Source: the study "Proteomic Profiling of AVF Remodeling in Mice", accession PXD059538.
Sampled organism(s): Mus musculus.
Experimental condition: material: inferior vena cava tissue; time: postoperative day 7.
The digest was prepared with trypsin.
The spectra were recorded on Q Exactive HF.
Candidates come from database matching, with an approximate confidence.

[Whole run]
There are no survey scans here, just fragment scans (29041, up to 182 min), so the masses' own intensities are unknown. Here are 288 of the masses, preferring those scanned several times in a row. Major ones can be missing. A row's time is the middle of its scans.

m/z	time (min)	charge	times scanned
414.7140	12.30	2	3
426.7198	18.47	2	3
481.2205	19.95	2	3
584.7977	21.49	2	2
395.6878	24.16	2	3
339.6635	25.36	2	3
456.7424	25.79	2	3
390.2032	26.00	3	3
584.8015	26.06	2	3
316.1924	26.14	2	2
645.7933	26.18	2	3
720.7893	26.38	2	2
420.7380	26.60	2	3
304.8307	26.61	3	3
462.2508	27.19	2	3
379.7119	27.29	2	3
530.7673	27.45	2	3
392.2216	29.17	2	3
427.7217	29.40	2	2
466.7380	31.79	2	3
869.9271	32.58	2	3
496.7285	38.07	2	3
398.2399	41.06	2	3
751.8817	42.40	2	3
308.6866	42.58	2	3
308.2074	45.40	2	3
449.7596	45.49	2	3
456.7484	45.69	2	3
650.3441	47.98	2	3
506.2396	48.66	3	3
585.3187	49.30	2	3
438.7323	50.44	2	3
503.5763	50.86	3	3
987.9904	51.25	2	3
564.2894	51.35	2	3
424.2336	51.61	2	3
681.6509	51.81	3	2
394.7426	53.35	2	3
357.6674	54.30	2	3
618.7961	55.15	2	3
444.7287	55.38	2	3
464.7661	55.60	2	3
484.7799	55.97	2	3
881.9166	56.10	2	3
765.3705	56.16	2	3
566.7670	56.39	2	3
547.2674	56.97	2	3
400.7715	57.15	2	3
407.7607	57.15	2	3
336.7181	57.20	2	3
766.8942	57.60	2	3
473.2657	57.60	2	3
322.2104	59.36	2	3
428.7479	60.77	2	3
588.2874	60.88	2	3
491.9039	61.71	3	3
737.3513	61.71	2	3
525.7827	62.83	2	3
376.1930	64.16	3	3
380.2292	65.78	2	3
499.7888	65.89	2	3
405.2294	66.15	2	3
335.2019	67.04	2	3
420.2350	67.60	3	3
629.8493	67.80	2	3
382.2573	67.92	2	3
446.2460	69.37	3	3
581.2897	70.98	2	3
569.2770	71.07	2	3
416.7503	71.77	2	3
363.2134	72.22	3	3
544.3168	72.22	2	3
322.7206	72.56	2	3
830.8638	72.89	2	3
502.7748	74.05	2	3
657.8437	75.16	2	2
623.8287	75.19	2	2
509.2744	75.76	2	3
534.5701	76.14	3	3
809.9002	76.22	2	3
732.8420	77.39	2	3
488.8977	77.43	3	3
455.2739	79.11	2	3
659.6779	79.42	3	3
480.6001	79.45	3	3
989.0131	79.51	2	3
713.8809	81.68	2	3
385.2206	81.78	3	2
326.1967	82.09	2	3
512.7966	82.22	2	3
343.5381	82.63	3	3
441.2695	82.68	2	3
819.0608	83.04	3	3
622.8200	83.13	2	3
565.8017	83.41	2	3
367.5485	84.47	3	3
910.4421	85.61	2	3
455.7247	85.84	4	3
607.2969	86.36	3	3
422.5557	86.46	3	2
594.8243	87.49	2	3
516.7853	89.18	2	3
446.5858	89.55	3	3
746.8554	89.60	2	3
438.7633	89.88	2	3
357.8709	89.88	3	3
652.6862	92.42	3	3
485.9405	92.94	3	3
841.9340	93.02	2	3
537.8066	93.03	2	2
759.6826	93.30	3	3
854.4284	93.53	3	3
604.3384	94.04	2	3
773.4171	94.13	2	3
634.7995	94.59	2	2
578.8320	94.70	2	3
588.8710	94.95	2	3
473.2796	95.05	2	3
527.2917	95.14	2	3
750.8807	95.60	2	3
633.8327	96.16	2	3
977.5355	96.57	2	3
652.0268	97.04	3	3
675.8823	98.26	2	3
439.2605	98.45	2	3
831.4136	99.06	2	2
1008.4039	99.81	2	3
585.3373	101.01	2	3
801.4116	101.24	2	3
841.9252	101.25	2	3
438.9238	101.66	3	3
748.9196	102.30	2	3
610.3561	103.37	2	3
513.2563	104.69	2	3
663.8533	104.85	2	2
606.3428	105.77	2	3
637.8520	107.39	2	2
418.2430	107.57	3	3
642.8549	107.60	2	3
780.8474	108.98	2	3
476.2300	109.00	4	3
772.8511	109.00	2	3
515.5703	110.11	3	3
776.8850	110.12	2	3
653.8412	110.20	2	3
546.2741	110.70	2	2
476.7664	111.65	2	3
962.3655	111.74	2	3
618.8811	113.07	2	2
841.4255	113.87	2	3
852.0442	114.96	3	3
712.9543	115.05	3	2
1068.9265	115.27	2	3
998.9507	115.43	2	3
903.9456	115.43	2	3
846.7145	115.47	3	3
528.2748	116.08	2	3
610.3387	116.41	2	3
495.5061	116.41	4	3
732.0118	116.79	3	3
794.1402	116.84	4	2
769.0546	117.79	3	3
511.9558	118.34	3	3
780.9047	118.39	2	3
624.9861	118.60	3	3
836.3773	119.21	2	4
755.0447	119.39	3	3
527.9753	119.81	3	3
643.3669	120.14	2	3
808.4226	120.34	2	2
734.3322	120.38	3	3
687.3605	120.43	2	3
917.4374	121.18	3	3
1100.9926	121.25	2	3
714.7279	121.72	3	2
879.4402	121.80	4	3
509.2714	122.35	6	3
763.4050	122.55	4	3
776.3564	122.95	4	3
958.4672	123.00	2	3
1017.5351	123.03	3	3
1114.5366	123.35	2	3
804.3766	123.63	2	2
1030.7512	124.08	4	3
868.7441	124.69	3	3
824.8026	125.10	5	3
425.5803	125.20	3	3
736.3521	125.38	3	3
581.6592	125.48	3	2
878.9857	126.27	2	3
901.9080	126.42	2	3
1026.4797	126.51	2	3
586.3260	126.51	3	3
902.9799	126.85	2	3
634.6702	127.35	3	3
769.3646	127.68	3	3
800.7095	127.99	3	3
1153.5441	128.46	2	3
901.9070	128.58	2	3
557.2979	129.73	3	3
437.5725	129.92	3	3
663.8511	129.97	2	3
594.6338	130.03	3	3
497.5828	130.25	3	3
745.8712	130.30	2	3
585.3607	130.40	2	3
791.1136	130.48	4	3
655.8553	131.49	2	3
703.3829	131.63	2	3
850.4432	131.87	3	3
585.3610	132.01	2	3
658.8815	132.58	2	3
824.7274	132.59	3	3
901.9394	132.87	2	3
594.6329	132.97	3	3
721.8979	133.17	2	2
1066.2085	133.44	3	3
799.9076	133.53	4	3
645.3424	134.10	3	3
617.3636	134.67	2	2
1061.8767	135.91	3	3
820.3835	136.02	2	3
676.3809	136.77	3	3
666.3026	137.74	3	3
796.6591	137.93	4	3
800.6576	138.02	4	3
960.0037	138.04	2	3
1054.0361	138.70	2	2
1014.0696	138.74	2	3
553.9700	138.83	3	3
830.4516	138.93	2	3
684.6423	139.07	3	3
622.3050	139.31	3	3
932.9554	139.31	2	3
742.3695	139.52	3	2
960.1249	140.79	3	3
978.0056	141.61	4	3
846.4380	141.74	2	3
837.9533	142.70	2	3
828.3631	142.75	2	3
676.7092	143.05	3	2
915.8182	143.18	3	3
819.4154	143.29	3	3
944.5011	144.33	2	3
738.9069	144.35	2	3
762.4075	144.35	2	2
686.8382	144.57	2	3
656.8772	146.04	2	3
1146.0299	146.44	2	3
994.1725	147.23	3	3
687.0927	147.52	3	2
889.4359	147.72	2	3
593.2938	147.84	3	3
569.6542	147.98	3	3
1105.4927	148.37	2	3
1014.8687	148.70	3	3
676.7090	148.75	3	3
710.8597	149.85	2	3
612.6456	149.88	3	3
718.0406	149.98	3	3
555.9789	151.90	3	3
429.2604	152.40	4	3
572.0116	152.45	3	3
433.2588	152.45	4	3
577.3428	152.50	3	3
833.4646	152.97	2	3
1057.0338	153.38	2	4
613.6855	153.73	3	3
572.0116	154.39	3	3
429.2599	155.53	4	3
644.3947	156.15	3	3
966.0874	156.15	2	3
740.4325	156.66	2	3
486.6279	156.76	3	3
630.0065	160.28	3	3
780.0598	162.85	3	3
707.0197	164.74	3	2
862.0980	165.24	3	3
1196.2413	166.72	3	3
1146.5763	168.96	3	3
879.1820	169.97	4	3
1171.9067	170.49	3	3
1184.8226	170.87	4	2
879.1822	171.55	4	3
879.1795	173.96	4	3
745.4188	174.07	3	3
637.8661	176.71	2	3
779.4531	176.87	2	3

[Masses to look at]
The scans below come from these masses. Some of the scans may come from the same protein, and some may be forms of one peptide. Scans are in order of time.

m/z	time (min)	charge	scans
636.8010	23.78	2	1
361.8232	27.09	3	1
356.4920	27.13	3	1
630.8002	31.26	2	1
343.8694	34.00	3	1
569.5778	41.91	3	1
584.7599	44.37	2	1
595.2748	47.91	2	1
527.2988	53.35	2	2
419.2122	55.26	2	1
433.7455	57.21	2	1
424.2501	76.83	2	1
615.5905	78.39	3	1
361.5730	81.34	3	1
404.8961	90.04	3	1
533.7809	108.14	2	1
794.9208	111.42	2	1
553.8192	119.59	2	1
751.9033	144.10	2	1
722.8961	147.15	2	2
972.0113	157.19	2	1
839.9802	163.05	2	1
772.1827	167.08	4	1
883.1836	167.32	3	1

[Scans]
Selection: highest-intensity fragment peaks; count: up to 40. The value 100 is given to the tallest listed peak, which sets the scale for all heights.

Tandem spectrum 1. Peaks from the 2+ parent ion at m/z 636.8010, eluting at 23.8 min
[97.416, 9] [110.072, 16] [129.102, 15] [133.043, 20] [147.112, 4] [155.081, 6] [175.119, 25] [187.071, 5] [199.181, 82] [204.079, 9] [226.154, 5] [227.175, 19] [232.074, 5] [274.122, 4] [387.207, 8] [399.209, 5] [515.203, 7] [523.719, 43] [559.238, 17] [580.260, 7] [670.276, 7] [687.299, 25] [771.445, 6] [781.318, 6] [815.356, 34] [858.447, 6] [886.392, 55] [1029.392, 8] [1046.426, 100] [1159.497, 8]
Peptide: IIC[Carbamidomethyl]AQQC[Carbamidomethyl]SHR
Assignment confidence: 99%
Protein: Epidermal growth factor receptor (Egfr, Q01279)
Annotated peaks: y1 at 175.119 | y3 at 399.209 | y4 at 559.238 | y5 at 687.299 | y6 at 815.356 | y7 at 886.392 | y8 at 1046.426 | y8++ at 523.719 | y9 at 1159.497 | y9++ at 580.260 | b2 at 227.175 | b3 at 387.207 | y5-NH3 at 670.276 | y8-NH3 at 1029.392 | y8-NH3++ at 515.203 | a2 at 199.181 | int. C[Carbamidomethyl]A-CO at 204.079 | int. C[Carbamidomethyl]A at 232.074 | int. IC[Carbamidomethyl] at 274.122 | immonium H at 110.072 | immonium C(cam) at 133.043

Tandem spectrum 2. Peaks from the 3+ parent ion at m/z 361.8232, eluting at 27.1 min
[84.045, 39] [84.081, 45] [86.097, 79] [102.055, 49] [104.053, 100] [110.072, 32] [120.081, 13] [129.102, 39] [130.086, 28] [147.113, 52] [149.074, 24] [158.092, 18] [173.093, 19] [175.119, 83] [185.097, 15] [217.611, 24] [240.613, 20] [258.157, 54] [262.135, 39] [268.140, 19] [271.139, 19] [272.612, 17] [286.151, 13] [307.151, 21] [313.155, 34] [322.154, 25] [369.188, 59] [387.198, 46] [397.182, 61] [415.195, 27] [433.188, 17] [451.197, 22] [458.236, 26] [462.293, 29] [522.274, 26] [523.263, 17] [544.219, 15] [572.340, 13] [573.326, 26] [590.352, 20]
Peptide: EREM[Oxidation]AEM[Oxidation]R
Assignment confidence: 99%
Protein: Prelamin-A/C (Lmna, P48678)
Annotated peaks: y1 at 175.119 | y2 at 322.154 | y3 at 451.197 | b2 at 286.151 | b3 at 415.195 | y1-NH3 at 158.092 | y3-H2O at 433.188 | y4-CH4SO at 458.236 | b2-H2O at 268.140 | b3-H2O at 397.182 | b4-H2O at 544.219 | b4-H2O++ at 272.612 | a1 at 102.055 | a2 at 258.157 | a3 at 387.198 | immonium E-H2O at 84.045 | immonium M at 104.053

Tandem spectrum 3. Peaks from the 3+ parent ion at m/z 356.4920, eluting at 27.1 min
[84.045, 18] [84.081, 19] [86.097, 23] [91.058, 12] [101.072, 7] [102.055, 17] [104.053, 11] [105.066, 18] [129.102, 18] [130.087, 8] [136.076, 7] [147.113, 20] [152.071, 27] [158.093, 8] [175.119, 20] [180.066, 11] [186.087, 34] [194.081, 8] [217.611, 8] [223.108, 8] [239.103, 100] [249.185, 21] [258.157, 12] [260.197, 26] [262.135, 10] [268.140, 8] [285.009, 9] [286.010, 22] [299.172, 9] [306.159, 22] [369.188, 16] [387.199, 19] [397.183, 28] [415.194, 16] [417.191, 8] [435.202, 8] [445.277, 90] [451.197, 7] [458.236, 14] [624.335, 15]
Relative to scan 2, this peptide measures about 15.99 Da lighter. Shared peaks include that scan's b3 and y1. Moved by the same mass: that scan's y2 to 306.159, y3 to 435.202.
Peptide: EREM[Oxidation]AEMR
Assignment confidence: 98%
Protein: Prelamin-A/C (Lmna, P48678)
Annotated peaks: y1 at 175.119 | y2 at 306.159 | y3 at 435.202 | b3 at 415.194 | y1-NH3 at 158.093 | y3-H2O at 417.191 | b2-H2O at 268.140 | b3-H2O at 397.183 | a1 at 102.055 | a2 at 258.157 | a3 at 387.199 | immonium E-H2O at 84.045 | immonium M at 104.053

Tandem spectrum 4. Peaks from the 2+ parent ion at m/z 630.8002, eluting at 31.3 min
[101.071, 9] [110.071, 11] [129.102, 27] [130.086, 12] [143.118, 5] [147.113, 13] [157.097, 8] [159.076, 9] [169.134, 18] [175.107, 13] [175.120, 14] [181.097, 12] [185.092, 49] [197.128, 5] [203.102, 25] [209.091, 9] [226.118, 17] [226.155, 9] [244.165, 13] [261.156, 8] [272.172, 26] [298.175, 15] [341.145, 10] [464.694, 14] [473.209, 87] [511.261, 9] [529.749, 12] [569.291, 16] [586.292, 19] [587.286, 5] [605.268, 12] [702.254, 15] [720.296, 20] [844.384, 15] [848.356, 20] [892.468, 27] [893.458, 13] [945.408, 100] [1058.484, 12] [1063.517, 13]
Peptide: TTLPQDC[Carbamidomethyl]SNPK
Assignment confidence: 99%
Protein: Beta-galactosidase (Glb1, P23780)
Annotated peaks: y1 at 147.113 | y2 at 244.165 | y5 at 605.268 | y6 at 720.296 | y7 at 848.356 | y8 at 945.408 | y8++ at 473.209 | y9 at 1058.484 | y9++ at 529.749 | b2 at 203.102 | y1-H2O at 129.102 | y1-NH3 at 130.086 | y2-H2O at 226.155 | y8-NH3++ at 464.694 | b2-H2O at 185.092 | b3-H2O at 298.175 | a2 at 175.107 | int. PQ at 226.118 | int. PQD at 341.145 | int. PQDC[Carbamidomethyl]SN at 702.254 | immonium Q at 101.071

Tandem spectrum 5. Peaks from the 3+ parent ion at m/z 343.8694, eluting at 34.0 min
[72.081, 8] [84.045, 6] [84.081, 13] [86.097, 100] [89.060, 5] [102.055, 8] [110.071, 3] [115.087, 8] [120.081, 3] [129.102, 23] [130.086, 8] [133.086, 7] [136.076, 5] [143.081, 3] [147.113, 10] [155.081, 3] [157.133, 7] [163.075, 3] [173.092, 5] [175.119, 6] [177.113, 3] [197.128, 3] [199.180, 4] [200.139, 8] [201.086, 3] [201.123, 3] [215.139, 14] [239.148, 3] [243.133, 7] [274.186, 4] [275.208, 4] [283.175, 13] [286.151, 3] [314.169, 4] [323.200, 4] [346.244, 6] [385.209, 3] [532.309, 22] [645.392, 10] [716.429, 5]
Peptide: LEAALGEAKK
Assignment confidence: 99%
Protein: Prelamin-A/C (Lmna, P48678)
Annotated peaks: y1 at 147.113 | y2 at 275.208 | y3 at 346.244 | y5 at 532.309 | y6 at 645.392 | y6++ at 323.200 | y7 at 716.429 | b2 at 243.133 | b3 at 314.169 | b4 at 385.209 | y1-H2O at 129.102 | y1-NH3 at 130.086 | a2 at 215.139 | int. AA-CO at 115.087 | int. AA at 143.081 | int. EA-CO at 173.092 | int. AK at 200.139 | int. EA at 201.086 | immonium E-H2O at 84.045 | immonium K-NH3 at 84.081 | immonium L/I at 86.097 | immonium E at 102.055

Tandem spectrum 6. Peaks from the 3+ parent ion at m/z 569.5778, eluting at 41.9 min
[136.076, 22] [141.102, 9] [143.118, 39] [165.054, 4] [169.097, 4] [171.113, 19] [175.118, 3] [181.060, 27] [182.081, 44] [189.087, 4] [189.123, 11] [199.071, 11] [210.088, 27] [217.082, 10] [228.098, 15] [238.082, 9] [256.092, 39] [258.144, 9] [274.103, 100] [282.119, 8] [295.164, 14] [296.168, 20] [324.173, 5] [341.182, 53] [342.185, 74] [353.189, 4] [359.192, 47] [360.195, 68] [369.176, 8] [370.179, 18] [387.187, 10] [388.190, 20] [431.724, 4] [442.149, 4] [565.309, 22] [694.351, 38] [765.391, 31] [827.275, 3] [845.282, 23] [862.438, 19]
Peptide: GSHC[Carbamidomethyl]SGSGDPAEYNLR
Assignment confidence: 90%
Protein: Prelamin-A/C (Lmna, P48678)
Annotated peaks: y1 at 175.118 | y4 at 565.309 | y5 at 694.351 | y6 at 765.391 | y7 at 862.438 | y7++ at 431.724 | b3 at 282.119 | b4 at 442.149 | b9 at 845.282 | b5-H2O++ at 256.092 | b9-H2O at 827.275 | immonium Y at 136.076

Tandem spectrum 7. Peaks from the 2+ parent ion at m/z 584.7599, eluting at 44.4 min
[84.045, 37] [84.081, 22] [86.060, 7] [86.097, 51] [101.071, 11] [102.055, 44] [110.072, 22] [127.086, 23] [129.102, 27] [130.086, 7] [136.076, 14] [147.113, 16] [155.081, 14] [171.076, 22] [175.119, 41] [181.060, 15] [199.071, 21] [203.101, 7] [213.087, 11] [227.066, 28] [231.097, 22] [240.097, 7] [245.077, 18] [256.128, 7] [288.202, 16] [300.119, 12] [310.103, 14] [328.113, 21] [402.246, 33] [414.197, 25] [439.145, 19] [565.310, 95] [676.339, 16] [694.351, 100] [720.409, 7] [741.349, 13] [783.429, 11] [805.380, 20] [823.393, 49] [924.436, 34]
Peptide: EDTEEYNLR
Assignment confidence: 99%
Protein: Heterogeneous nuclear ribonucleoprotein A3 (Hnrnpa3, Q8BG05)
Annotated peaks: y1 at 175.119 | y2 at 288.202 | y3 at 402.246 | y4 at 565.310 | y5 at 694.351 | y6 at 823.393 | y7 at 924.436 | b2 at 245.077 | y5-H2O at 676.339 | y6-H2O at 805.380 | b2-H2O at 227.066 | b3-H2O at 328.113 | a1 at 102.055 | int. TE-CO at 203.101 | int. TE-H2O at 213.087 | int. TE at 231.097 | immonium E-H2O at 84.045 | immonium L/I at 86.097 | immonium Y at 136.076

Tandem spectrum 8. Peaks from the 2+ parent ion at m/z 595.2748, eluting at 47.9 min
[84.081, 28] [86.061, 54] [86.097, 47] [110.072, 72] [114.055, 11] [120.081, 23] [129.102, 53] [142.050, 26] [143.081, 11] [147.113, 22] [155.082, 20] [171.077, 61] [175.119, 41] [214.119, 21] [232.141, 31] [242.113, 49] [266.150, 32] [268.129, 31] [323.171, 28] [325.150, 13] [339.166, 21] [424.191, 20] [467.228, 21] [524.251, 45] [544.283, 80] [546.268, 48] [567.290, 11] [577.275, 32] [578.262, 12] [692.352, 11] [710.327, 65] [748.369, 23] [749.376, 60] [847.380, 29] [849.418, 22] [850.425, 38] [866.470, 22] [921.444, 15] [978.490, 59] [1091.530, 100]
Peptide: VNEHWYEGR
Assignment confidence: 99%
Protein: Vinexin (Sorbs3, Q9R1Z8)
Annotated peaks: y1 at 175.119 | y2 at 232.141 | y4 at 524.251 | y5 at 710.327 | y6 at 847.380 | y6++ at 424.191 | b2 at 214.119 | b3-H2O at 325.150 | immonium H at 110.072

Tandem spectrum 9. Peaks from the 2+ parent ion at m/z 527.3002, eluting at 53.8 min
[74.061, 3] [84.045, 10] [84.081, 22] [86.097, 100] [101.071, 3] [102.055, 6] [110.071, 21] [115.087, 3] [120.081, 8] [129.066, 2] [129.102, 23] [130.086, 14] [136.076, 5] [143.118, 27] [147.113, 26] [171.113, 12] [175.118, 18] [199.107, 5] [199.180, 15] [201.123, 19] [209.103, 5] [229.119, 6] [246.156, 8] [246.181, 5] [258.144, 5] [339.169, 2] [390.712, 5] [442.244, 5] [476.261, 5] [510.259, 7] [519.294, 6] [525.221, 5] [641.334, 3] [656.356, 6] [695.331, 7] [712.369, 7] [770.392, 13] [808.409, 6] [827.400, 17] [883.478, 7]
Peptide: GLINHC[Carbamidomethyl]IVK
Assignment confidence: 90%
Protein: Protein Z-dependent protease inhibitor (Serpina10, Q8R121)
Annotated peaks: y1 at 147.113 | y2 at 246.181 | y4 at 519.294 | y5 at 656.356 | y6 at 770.392 | y7 at 883.478 | y7++ at 442.244 | b2 at 171.113 | b6 at 695.331 | b7 at 808.409 | y1-H2O at 129.102 | y1-NH3 at 130.086 | a2 at 143.118 | int. INHC[Carbamidomethyl] at 525.221 | immonium K-NH3 at 84.081 | immonium L/I at 86.097 | immonium H at 110.071

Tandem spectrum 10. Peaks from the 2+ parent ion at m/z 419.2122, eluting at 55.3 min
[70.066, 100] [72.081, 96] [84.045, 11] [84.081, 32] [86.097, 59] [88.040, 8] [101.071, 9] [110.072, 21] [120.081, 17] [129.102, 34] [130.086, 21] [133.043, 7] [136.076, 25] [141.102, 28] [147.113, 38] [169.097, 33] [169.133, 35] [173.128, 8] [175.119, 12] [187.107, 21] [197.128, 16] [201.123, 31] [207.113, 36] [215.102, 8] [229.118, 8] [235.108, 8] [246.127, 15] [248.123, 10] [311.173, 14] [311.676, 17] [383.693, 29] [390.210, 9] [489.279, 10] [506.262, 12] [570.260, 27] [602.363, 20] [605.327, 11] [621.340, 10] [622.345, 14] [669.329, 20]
Peptide: APVFM[Oxidation]EK
Assignment confidence: 98%
Protein: Palladin (Palld, Q9ET54)
Annotated peaks: y1 at 147.113 | y4 at 570.260 | y5 at 669.329 | y6++ at 383.693 | b2 at 169.097 | y1-H2O at 129.102 | y1-NH3 at 130.086 | y4-CH4SO at 506.262 | y5-CH4SO at 605.327 | a2 at 141.102 | int. PV-CO at 169.133 | int. PV at 197.128 | immonium P at 70.066 | immonium V at 72.081 | immonium E-H2O at 84.045 | immonium K-NH3 at 84.081 | immonium F at 120.081

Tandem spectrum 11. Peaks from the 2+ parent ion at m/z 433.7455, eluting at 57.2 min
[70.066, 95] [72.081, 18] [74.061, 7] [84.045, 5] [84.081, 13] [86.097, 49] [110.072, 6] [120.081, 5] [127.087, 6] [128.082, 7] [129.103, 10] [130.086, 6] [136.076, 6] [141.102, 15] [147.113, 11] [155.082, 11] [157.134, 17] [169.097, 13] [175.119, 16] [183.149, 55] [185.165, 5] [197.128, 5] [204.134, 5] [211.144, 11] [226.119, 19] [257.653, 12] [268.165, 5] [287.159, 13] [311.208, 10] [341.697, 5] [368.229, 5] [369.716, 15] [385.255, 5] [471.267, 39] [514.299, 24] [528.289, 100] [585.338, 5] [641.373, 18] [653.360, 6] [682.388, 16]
Peptide: PGALGGAPAR
Assignment confidence: 99%
Protein: Transcriptional activator Myb (Myb, Q61421)
Annotated peaks: y1 at 175.119 | y5 at 471.267 | y6 at 528.289 | y7 at 641.373 | b2 at 155.082 | b3 at 226.119 | a2 at 127.087 | int. AP-CO at 141.102 | int. AP at 169.097 | immonium P at 70.066 | immonium L/I at 86.097

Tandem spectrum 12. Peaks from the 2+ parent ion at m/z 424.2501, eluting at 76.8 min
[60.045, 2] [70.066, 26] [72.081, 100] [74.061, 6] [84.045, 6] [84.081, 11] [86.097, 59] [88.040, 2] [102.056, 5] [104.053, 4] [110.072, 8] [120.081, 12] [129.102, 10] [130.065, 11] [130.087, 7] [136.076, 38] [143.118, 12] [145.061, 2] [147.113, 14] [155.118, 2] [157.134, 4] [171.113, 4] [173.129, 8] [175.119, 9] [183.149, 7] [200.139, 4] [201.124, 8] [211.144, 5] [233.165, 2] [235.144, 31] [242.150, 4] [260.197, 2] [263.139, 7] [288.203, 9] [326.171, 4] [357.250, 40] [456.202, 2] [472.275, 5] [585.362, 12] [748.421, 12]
Peptide: VYIDPLK
Assignment confidence: 99%
Protein: Procollagen-lysine,2-oxoglutarate 5-dioxygenase 2 (Plod2, Q9R0B9)
Annotated peaks: y1 at 147.113 | y2 at 260.197 | y3 at 357.250 | y4 at 472.275 | y5 at 585.362 | y6 at 748.421 | b2 at 263.139 | y1-H2O at 129.102 | y1-NH3 at 130.087 | a2 at 235.144 | int. PL-CO at 183.149 | int. PL at 211.144 | int. IDP at 326.171 | immonium P at 70.066 | immonium V at 72.081 | immonium K-NH3 at 84.081 | immonium L/I at 86.097 | immonium D at 88.040 | immonium Y at 136.076

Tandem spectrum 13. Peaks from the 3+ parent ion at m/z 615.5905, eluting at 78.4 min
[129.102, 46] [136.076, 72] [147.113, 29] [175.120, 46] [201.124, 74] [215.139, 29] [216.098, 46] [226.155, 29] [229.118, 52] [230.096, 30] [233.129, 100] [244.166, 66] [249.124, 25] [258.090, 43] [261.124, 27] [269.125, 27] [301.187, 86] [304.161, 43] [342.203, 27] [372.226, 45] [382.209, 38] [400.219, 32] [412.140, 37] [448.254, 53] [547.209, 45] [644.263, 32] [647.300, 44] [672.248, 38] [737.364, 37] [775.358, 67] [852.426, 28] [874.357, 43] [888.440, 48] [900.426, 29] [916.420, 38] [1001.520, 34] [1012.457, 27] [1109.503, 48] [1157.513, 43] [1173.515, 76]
Peptide: PYC[Carbamidomethyl]NHP[Oxidation]C[Carbamidomethyl]YSAMFGPK
Assignment confidence: 95%
Protein: Cysteine-rich protein 1 (Crip1, P63254)
Annotated peaks: y1 at 147.113 | y2 at 244.166 | y3 at 301.187 | y4 at 448.254 | y7 at 737.364 | y8 at 900.426 | y10 at 1173.515 | y14++ at 874.357 | b2 at 261.124 | b5 at 672.248 | y1-H2O at 129.102 | y2-H2O at 226.155 | a2 at 233.129 | a5 at 644.263 | int. C[Carbamidomethyl]NH at 412.140 | immonium Y at 136.076

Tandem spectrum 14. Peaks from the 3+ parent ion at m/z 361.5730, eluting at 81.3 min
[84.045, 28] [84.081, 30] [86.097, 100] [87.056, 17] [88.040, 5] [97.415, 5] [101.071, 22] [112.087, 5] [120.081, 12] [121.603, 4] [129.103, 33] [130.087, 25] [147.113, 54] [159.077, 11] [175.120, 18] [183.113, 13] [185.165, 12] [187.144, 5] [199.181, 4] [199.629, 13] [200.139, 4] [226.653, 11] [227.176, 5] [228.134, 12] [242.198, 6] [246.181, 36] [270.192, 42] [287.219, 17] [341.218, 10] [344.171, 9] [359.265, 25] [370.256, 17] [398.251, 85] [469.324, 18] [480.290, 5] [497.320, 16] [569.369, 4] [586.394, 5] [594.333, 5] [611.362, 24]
Peptide: RLQVNILVK
Assignment confidence: 99%
Protein: Platelet glycoprotein 4 (Cd36, Q08857)
Annotated peaks: y1 at 147.113 | y2 at 246.181 | y3 at 359.265 | y5 at 586.394 | b2 at 270.192 | b3 at 398.251 | b3++ at 199.629 | b4 at 497.320 | b5 at 611.362 | y1-H2O at 129.103 | y1-NH3 at 130.087 | y5-NH3 at 569.369 | b4-NH3 at 480.290 | b5-NH3 at 594.333 | a2 at 242.198 | a3 at 370.256 | a4 at 469.324 | int. IL-CO at 199.181 | int. QV-CO at 200.139 | int. IL at 227.176 | int. QV at 228.134 | int. LQV at 341.218 | immonium Q-NH3 at 84.045 | immonium K-NH3 at 84.081 | immonium L/I at 86.097 | immonium N at 87.056 | immonium Q at 101.071 | immonium R-NH3 at 112.087

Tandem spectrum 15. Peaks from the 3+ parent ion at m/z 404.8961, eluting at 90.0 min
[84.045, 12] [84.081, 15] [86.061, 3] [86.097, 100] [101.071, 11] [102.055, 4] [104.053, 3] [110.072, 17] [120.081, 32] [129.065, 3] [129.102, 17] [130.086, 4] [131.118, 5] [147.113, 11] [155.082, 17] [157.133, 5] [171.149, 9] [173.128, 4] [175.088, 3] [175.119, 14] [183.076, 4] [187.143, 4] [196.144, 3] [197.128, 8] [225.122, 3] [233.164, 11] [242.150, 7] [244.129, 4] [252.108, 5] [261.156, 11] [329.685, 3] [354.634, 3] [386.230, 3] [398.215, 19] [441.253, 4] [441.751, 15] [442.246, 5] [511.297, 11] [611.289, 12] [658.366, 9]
Peptide: EALQLFIHNK
Assignment confidence: 99%
Protein: Procollagen-lysine,2-oxoglutarate 5-dioxygenase 2 (Plod2, Q9R0B9)
Annotated peaks: y1 at 147.113 | y2 at 261.156 | y3 at 398.215 | y4 at 511.297 | y5 at 658.366 | y5++ at 329.685 | y6++ at 386.230 | y1-H2O at 129.102 | y1-NH3 at 130.086 | y2-NH3 at 244.129 | y7-NH3++ at 441.751 | b2-H2O at 183.076 | a1 at 102.055 | int. LQ at 242.150 | int. HN at 252.108 | immonium E-H2O at 84.045 | immonium K-NH3 at 84.081 | immonium L/I at 86.097 | immonium Q at 101.071 | immonium H at 110.072 | immonium F at 120.081

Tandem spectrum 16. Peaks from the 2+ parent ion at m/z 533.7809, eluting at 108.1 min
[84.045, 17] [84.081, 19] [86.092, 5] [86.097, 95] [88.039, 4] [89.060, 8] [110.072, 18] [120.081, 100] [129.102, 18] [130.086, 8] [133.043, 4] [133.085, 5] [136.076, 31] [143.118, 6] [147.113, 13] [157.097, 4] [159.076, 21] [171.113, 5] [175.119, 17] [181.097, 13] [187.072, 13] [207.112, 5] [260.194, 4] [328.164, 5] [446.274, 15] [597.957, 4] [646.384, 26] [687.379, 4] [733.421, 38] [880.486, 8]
Peptide: DAFSSLSALR
Assignment confidence: 99%
Protein: Immunoglobulin superfamily containing leucine-rich repeat protein (Islr, Q6GU68)
Annotated peaks: y1 at 175.119 | y4 at 446.274 | y6 at 646.384 | y7 at 733.421 | y8 at 880.486 | b2 at 187.072 | a1 at 88.039 | a2 at 159.076 | immonium L/I at 86.097 | immonium F at 120.081

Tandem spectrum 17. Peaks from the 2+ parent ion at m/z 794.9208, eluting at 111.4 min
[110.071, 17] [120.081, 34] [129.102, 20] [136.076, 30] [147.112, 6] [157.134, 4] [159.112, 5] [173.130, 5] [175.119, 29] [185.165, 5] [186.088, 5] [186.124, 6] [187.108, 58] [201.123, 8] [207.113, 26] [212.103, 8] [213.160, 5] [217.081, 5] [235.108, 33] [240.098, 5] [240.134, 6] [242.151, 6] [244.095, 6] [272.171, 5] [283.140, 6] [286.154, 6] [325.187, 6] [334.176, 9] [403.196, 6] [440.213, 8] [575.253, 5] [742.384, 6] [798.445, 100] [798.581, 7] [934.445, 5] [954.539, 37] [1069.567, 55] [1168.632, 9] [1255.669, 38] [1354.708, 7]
Peptide: AYVSVDGVPQGILDR
Assignment confidence: 99%
Protein: Beta-galactosidase (Glb1, P23780)
Annotated peaks: y1 at 175.119 | y7 at 798.445 | y9 at 954.539 | y10 at 1069.567 | y11 at 1168.632 | y12 at 1255.669 | b2 at 235.108 | b3 at 334.176 | b4-H2O at 403.196 | a2 at 207.113 | int. VS-CO at 159.112 | int. QG at 186.088 | int. VS at 187.108 | int. PQG at 283.140 | int. VPQ at 325.187 | immonium Y at 136.076

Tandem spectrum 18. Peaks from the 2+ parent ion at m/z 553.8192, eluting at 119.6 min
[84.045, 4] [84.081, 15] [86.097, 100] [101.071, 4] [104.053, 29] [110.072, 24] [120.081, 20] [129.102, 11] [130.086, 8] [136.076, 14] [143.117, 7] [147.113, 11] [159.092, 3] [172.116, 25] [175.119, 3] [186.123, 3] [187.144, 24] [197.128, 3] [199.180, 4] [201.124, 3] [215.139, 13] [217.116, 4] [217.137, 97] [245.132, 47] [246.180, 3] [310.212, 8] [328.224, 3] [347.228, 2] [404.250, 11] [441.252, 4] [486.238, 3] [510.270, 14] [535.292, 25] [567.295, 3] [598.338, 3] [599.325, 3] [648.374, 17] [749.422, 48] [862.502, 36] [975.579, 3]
Peptide: MLITIMGTVK
Assignment confidence: 90%
Annotated peaks: y1 at 147.113 | y2 at 246.180 | y3 at 347.228 | y4 at 404.250 | y5 at 535.292 | y6 at 648.374 | y7 at 749.422 | y8 at 862.502 | y9 at 975.579 | b2 at 245.132 | y1-H2O at 129.102 | y1-NH3 at 130.086 | b4-H2O at 441.252 | a2 at 217.137 | int. IT-CO at 187.144 | int. IT-H2O at 197.128 | int. TV at 201.124 | int. IT at 215.139 | int. LIT-H2O at 310.212 | int. LIT at 328.224 | immonium K-NH3 at 84.081 | immonium L/I at 86.097 | immonium M at 104.053

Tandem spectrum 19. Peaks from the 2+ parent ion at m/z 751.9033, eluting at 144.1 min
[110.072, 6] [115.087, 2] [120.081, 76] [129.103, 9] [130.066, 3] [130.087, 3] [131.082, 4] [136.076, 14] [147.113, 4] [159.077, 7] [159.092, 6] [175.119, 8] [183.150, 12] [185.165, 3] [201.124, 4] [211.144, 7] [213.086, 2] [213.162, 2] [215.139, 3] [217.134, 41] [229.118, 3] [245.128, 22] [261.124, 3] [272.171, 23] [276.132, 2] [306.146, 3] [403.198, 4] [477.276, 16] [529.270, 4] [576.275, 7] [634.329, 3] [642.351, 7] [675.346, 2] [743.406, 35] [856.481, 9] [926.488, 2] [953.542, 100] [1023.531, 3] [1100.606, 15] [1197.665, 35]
Peptide: SAFPFPITLQEPR
Assignment confidence: 99%
Protein: Vinexin (Sorbs3, Q9R1Z8)
Annotated peaks: y1 at 175.119 | y2 at 272.171 | y4 at 529.270 | y6 at 743.406 | y7 at 856.481 | y8 at 953.542 | y8++ at 477.276 | y9 at 1100.606 | y10 at 1197.665 | b2 at 159.077 | b3 at 306.146 | b4 at 403.198 | a2 at 131.082 | int. PI-CO at 183.150 | int. PI at 211.144 | int. IT at 215.139 | int. FP-CO at 217.134 | int. FP at 245.128 | immonium F at 120.081

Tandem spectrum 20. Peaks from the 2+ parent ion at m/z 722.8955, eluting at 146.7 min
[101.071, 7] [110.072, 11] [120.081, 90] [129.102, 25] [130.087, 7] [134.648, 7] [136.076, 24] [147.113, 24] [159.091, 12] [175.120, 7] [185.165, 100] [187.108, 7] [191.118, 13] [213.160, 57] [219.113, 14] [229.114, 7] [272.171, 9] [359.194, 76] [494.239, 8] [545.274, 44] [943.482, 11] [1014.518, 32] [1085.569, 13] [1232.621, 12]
Peptide: IVFAADGLLWPDK
Assignment confidence: 99%
Protein: Procollagen-lysine,2-oxoglutarate 5-dioxygenase 2 (Plod2, Q9R0B9)
Annotated peaks: y1 at 147.113 | y3 at 359.194 | y4 at 545.274 | y8 at 943.482 | y9 at 1014.518 | y10 at 1085.569 | y11 at 1232.621 | b2 at 213.160 | y1-H2O at 129.102 | y1-NH3 at 130.087 | a2 at 185.165 | int. FA-CO at 191.118 | int. FA at 219.113 | immonium F at 120.081 | immonium W at 159.091

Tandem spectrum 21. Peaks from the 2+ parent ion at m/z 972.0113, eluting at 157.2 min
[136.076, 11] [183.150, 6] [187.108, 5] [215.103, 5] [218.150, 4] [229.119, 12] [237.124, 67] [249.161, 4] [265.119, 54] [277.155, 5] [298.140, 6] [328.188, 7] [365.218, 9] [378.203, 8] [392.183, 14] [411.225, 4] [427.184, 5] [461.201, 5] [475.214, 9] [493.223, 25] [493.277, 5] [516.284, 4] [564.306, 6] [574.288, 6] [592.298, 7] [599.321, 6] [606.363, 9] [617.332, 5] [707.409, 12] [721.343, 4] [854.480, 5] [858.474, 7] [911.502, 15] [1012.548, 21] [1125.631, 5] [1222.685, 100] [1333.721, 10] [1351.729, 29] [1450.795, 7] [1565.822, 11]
Peptide: TYLDVEPITGFTLQFAK
Assignment confidence: 99%
Protein: Platelet glycoprotein 4 (Cd36, Q08857)
Annotated peaks: y2 at 218.150 | y3 at 365.218 | y4 at 493.277 | y5 at 606.363 | y6 at 707.409 | y7 at 854.480 | y8 at 911.502 | y9 at 1012.548 | y10 at 1125.631 | y11 at 1222.685 | y12 at 1351.729 | y13 at 1450.795 | y14 at 1565.822 | b2 at 265.119 | b3 at 378.203 | b5 at 592.298 | b6 at 721.343 | y12-H2O at 1333.721 | b4-H2O at 475.214 | b5-H2O at 574.288 | a2 at 237.124 | a5 at 564.306 | int. DV-CO at 187.108 | int. DV at 215.103 | int. LD at 229.119 | int. YL-CO at 249.161 | int. YL at 277.155 | int. LDV at 328.188 | int. YLD at 392.183 | int. PITGF at 516.284 | int. PITGFT at 617.332 | immonium Y at 136.076

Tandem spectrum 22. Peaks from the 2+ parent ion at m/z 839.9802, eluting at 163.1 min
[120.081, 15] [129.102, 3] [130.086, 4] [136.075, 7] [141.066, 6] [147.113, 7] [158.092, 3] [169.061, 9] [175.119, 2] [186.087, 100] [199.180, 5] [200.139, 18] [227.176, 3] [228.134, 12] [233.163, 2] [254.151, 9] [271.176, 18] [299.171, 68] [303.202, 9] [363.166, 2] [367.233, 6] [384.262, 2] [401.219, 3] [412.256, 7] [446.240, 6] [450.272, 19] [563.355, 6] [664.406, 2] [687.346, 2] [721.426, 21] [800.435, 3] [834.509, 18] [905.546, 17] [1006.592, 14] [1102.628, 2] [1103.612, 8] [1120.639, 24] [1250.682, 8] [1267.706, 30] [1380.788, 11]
Peptide: ANIIFNTALGTIFGVK
Assignment confidence: 99%
Protein: Sulfide:quinone oxidoreductase, mitochondrial (Sqor, Q9R112)
Annotated peaks: y1 at 147.113 | y3 at 303.202 | y4 at 450.272 | y5 at 563.355 | y6 at 664.406 | y7 at 721.426 | y8 at 834.509 | y9 at 905.546 | y10 at 1006.592 | y11 at 1120.639 | y12 at 1267.706 | y13 at 1380.788 | b2 at 186.087 | b3 at 299.171 | b4 at 412.256 | y1-H2O at 129.102 | y1-NH3 at 130.086 | y11-H2O at 1102.628 | y11-NH3 at 1103.612 | y12-NH3 at 1250.682 | b2-NH3 at 169.061 | a2 at 158.092 | a3 at 271.176 | a4 at 384.262 | int. II-CO at 199.180 | int. NI-CO at 200.139 | int. II at 227.176 | int. NI at 228.134 | int. FNT at 363.166 | immonium F at 120.081

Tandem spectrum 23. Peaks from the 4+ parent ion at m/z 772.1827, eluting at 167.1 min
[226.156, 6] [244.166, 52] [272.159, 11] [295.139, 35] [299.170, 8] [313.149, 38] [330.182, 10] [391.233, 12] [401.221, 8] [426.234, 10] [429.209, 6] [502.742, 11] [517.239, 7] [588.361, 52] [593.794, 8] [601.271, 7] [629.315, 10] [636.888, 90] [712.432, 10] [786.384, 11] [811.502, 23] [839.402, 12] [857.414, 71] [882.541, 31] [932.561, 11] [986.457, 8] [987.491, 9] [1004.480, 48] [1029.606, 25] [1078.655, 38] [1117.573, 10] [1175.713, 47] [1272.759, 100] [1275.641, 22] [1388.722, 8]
Peptide: FGPSQTPAAFLSALLPSQPPPVAVNALGLPK
Assignment confidence: 90%
Protein: Palladin (Palld, Q9ET54)
Annotated peaks: y2 at 244.166 | y7 at 712.432 | y8 at 811.502 | y9 at 882.541 | y11 at 1078.655 | y12 at 1175.713 | y12++ at 588.361 | y13 at 1272.759 | y13++ at 636.888 | b5 at 517.239 | b8 at 786.384 | b9 at 857.414 | b10 at 1004.480 | b11 at 1117.573 | b13 at 1275.641 | b14 at 1388.722 | y2-H2O at 226.156 | y19-H2O++ at 932.561 | b9-H2O at 839.402 | int. LSA at 272.159 | int. PSQ-H2O at 295.139 | int. NAL at 299.170 | int. PSQ at 313.149 | int. PPPV at 391.233 | int. LPSQ at 426.234

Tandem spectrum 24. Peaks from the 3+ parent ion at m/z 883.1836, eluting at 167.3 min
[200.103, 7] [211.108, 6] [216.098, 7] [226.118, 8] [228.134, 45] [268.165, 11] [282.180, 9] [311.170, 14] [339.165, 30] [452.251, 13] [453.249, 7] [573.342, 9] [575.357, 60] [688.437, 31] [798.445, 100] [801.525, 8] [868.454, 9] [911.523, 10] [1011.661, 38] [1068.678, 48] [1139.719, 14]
Peptide: VQIENGLNLQALSQAGPLILPALFK
Assignment confidence: 90%
Protein: Protein Z-dependent protease inhibitor (Serpina10, Q8R121)
Annotated peaks: y5 at 575.357 | y6 at 688.437 | y7 at 801.525 | y9 at 1011.661 | y10 at 1068.678 | y11 at 1139.719 | b2 at 228.134 | b8 at 868.454 | b2-NH3 at 211.108 | b4-H2O at 452.251 | int. QA at 200.103 | int. SQ at 216.098 | int. AGP at 226.118 | int. GPL at 268.165 | int. LPA at 282.180

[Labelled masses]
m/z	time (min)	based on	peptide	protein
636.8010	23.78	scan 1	IIC[Carbamidomethyl]AQQC[Carbamidomethyl]SHR	Egfr
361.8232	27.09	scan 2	EREM[Oxidation]AEM[Oxidation]R	Lmna
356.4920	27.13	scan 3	EREM[Oxidation]AEMR	Lmna
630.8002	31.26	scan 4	TTLPQDC[Carbamidomethyl]SNPK	Glb1
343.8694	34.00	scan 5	LEAALGEAKK	Lmna
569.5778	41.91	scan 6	GSHC[Carbamidomethyl]SGSGDPAEYNLR	Lmna
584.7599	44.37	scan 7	EDTEEYNLR	Hnrnpa3
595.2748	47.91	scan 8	VNEHWYEGR	Sorbs3
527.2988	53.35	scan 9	GLINHC[Carbamidomethyl]IVK	Serpina10
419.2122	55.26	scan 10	APVFM[Oxidation]EK	Palld
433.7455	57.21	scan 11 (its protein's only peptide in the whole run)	PGALGGAPAR	Myb (rests on one peptide)
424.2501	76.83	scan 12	VYIDPLK	Plod2
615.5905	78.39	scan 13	PYC[Carbamidomethyl]NHP[Oxidation]C[Carbamidomethyl]YSAMFGPK	Crip1
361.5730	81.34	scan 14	RLQVNILVK	Cd36
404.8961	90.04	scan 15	EALQLFIHNK	Plod2
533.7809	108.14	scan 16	DAFSSLSALR	Islr
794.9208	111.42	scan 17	AYVSVDGVPQGILDR	Glb1
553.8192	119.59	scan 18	MLITIMGTVK	-
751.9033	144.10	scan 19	SAFPFPITLQEPR	Sorbs3
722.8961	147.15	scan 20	IVFAADGLLWPDK	Plod2
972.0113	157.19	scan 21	TYLDVEPITGFTLQFAK	Cd36
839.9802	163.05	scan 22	ANIIFNTALGTIFGVK	Sqor
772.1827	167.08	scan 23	FGPSQTPAAFLSALLPSQPPPVAVNALGLPK	Palld
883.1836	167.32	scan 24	VQIENGLNLQALSQAGPLILPALFK	Serpina10

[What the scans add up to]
- Scans 2, 3, 5 and 6: 3 peptides of Prelamin-A/C (Lmna, P48678). These scans cover residues 172-181, 342-349 and 569-584 of its 665 residues.
- Scans 4 and 17: 2 peptides of Beta-galactosidase (Glb1, P23780). These scans cover residues 421-431 and 445-459 of its 647 residues.
- Scans 8 and 19: 2 peptides of Vinexin (Sorbs3, Q9R1Z8). These scans cover residues 551-559 and 628-640 of its 733 residues.
- Scans 9 and 24: 2 peptides of Protein Z-dependent protease inhibitor (Serpina10, Q8R121). These scans cover residues 126-150 and 207-215 of its 448 residues.
- Scans 10 and 23: 2 peptides of Palladin (Palld, Q9ET54). These scans cover residues 852-882 and 1258-1264 of its 1408 residues.
- Scans 12, 15 and 20: 3 peptides of Procollagen-lysine,2-oxoglutarate 5-dioxygenase 2 (Plod2, Q9R0B9). These scans cover residues 136-148, 198-204 and 326-335 of its 737 residues.
- Scans 14 and 21: 2 peptides of Platelet glycoprotein 4 (Cd36, Q08857). These scans cover residues 369-394 of its 472 residues.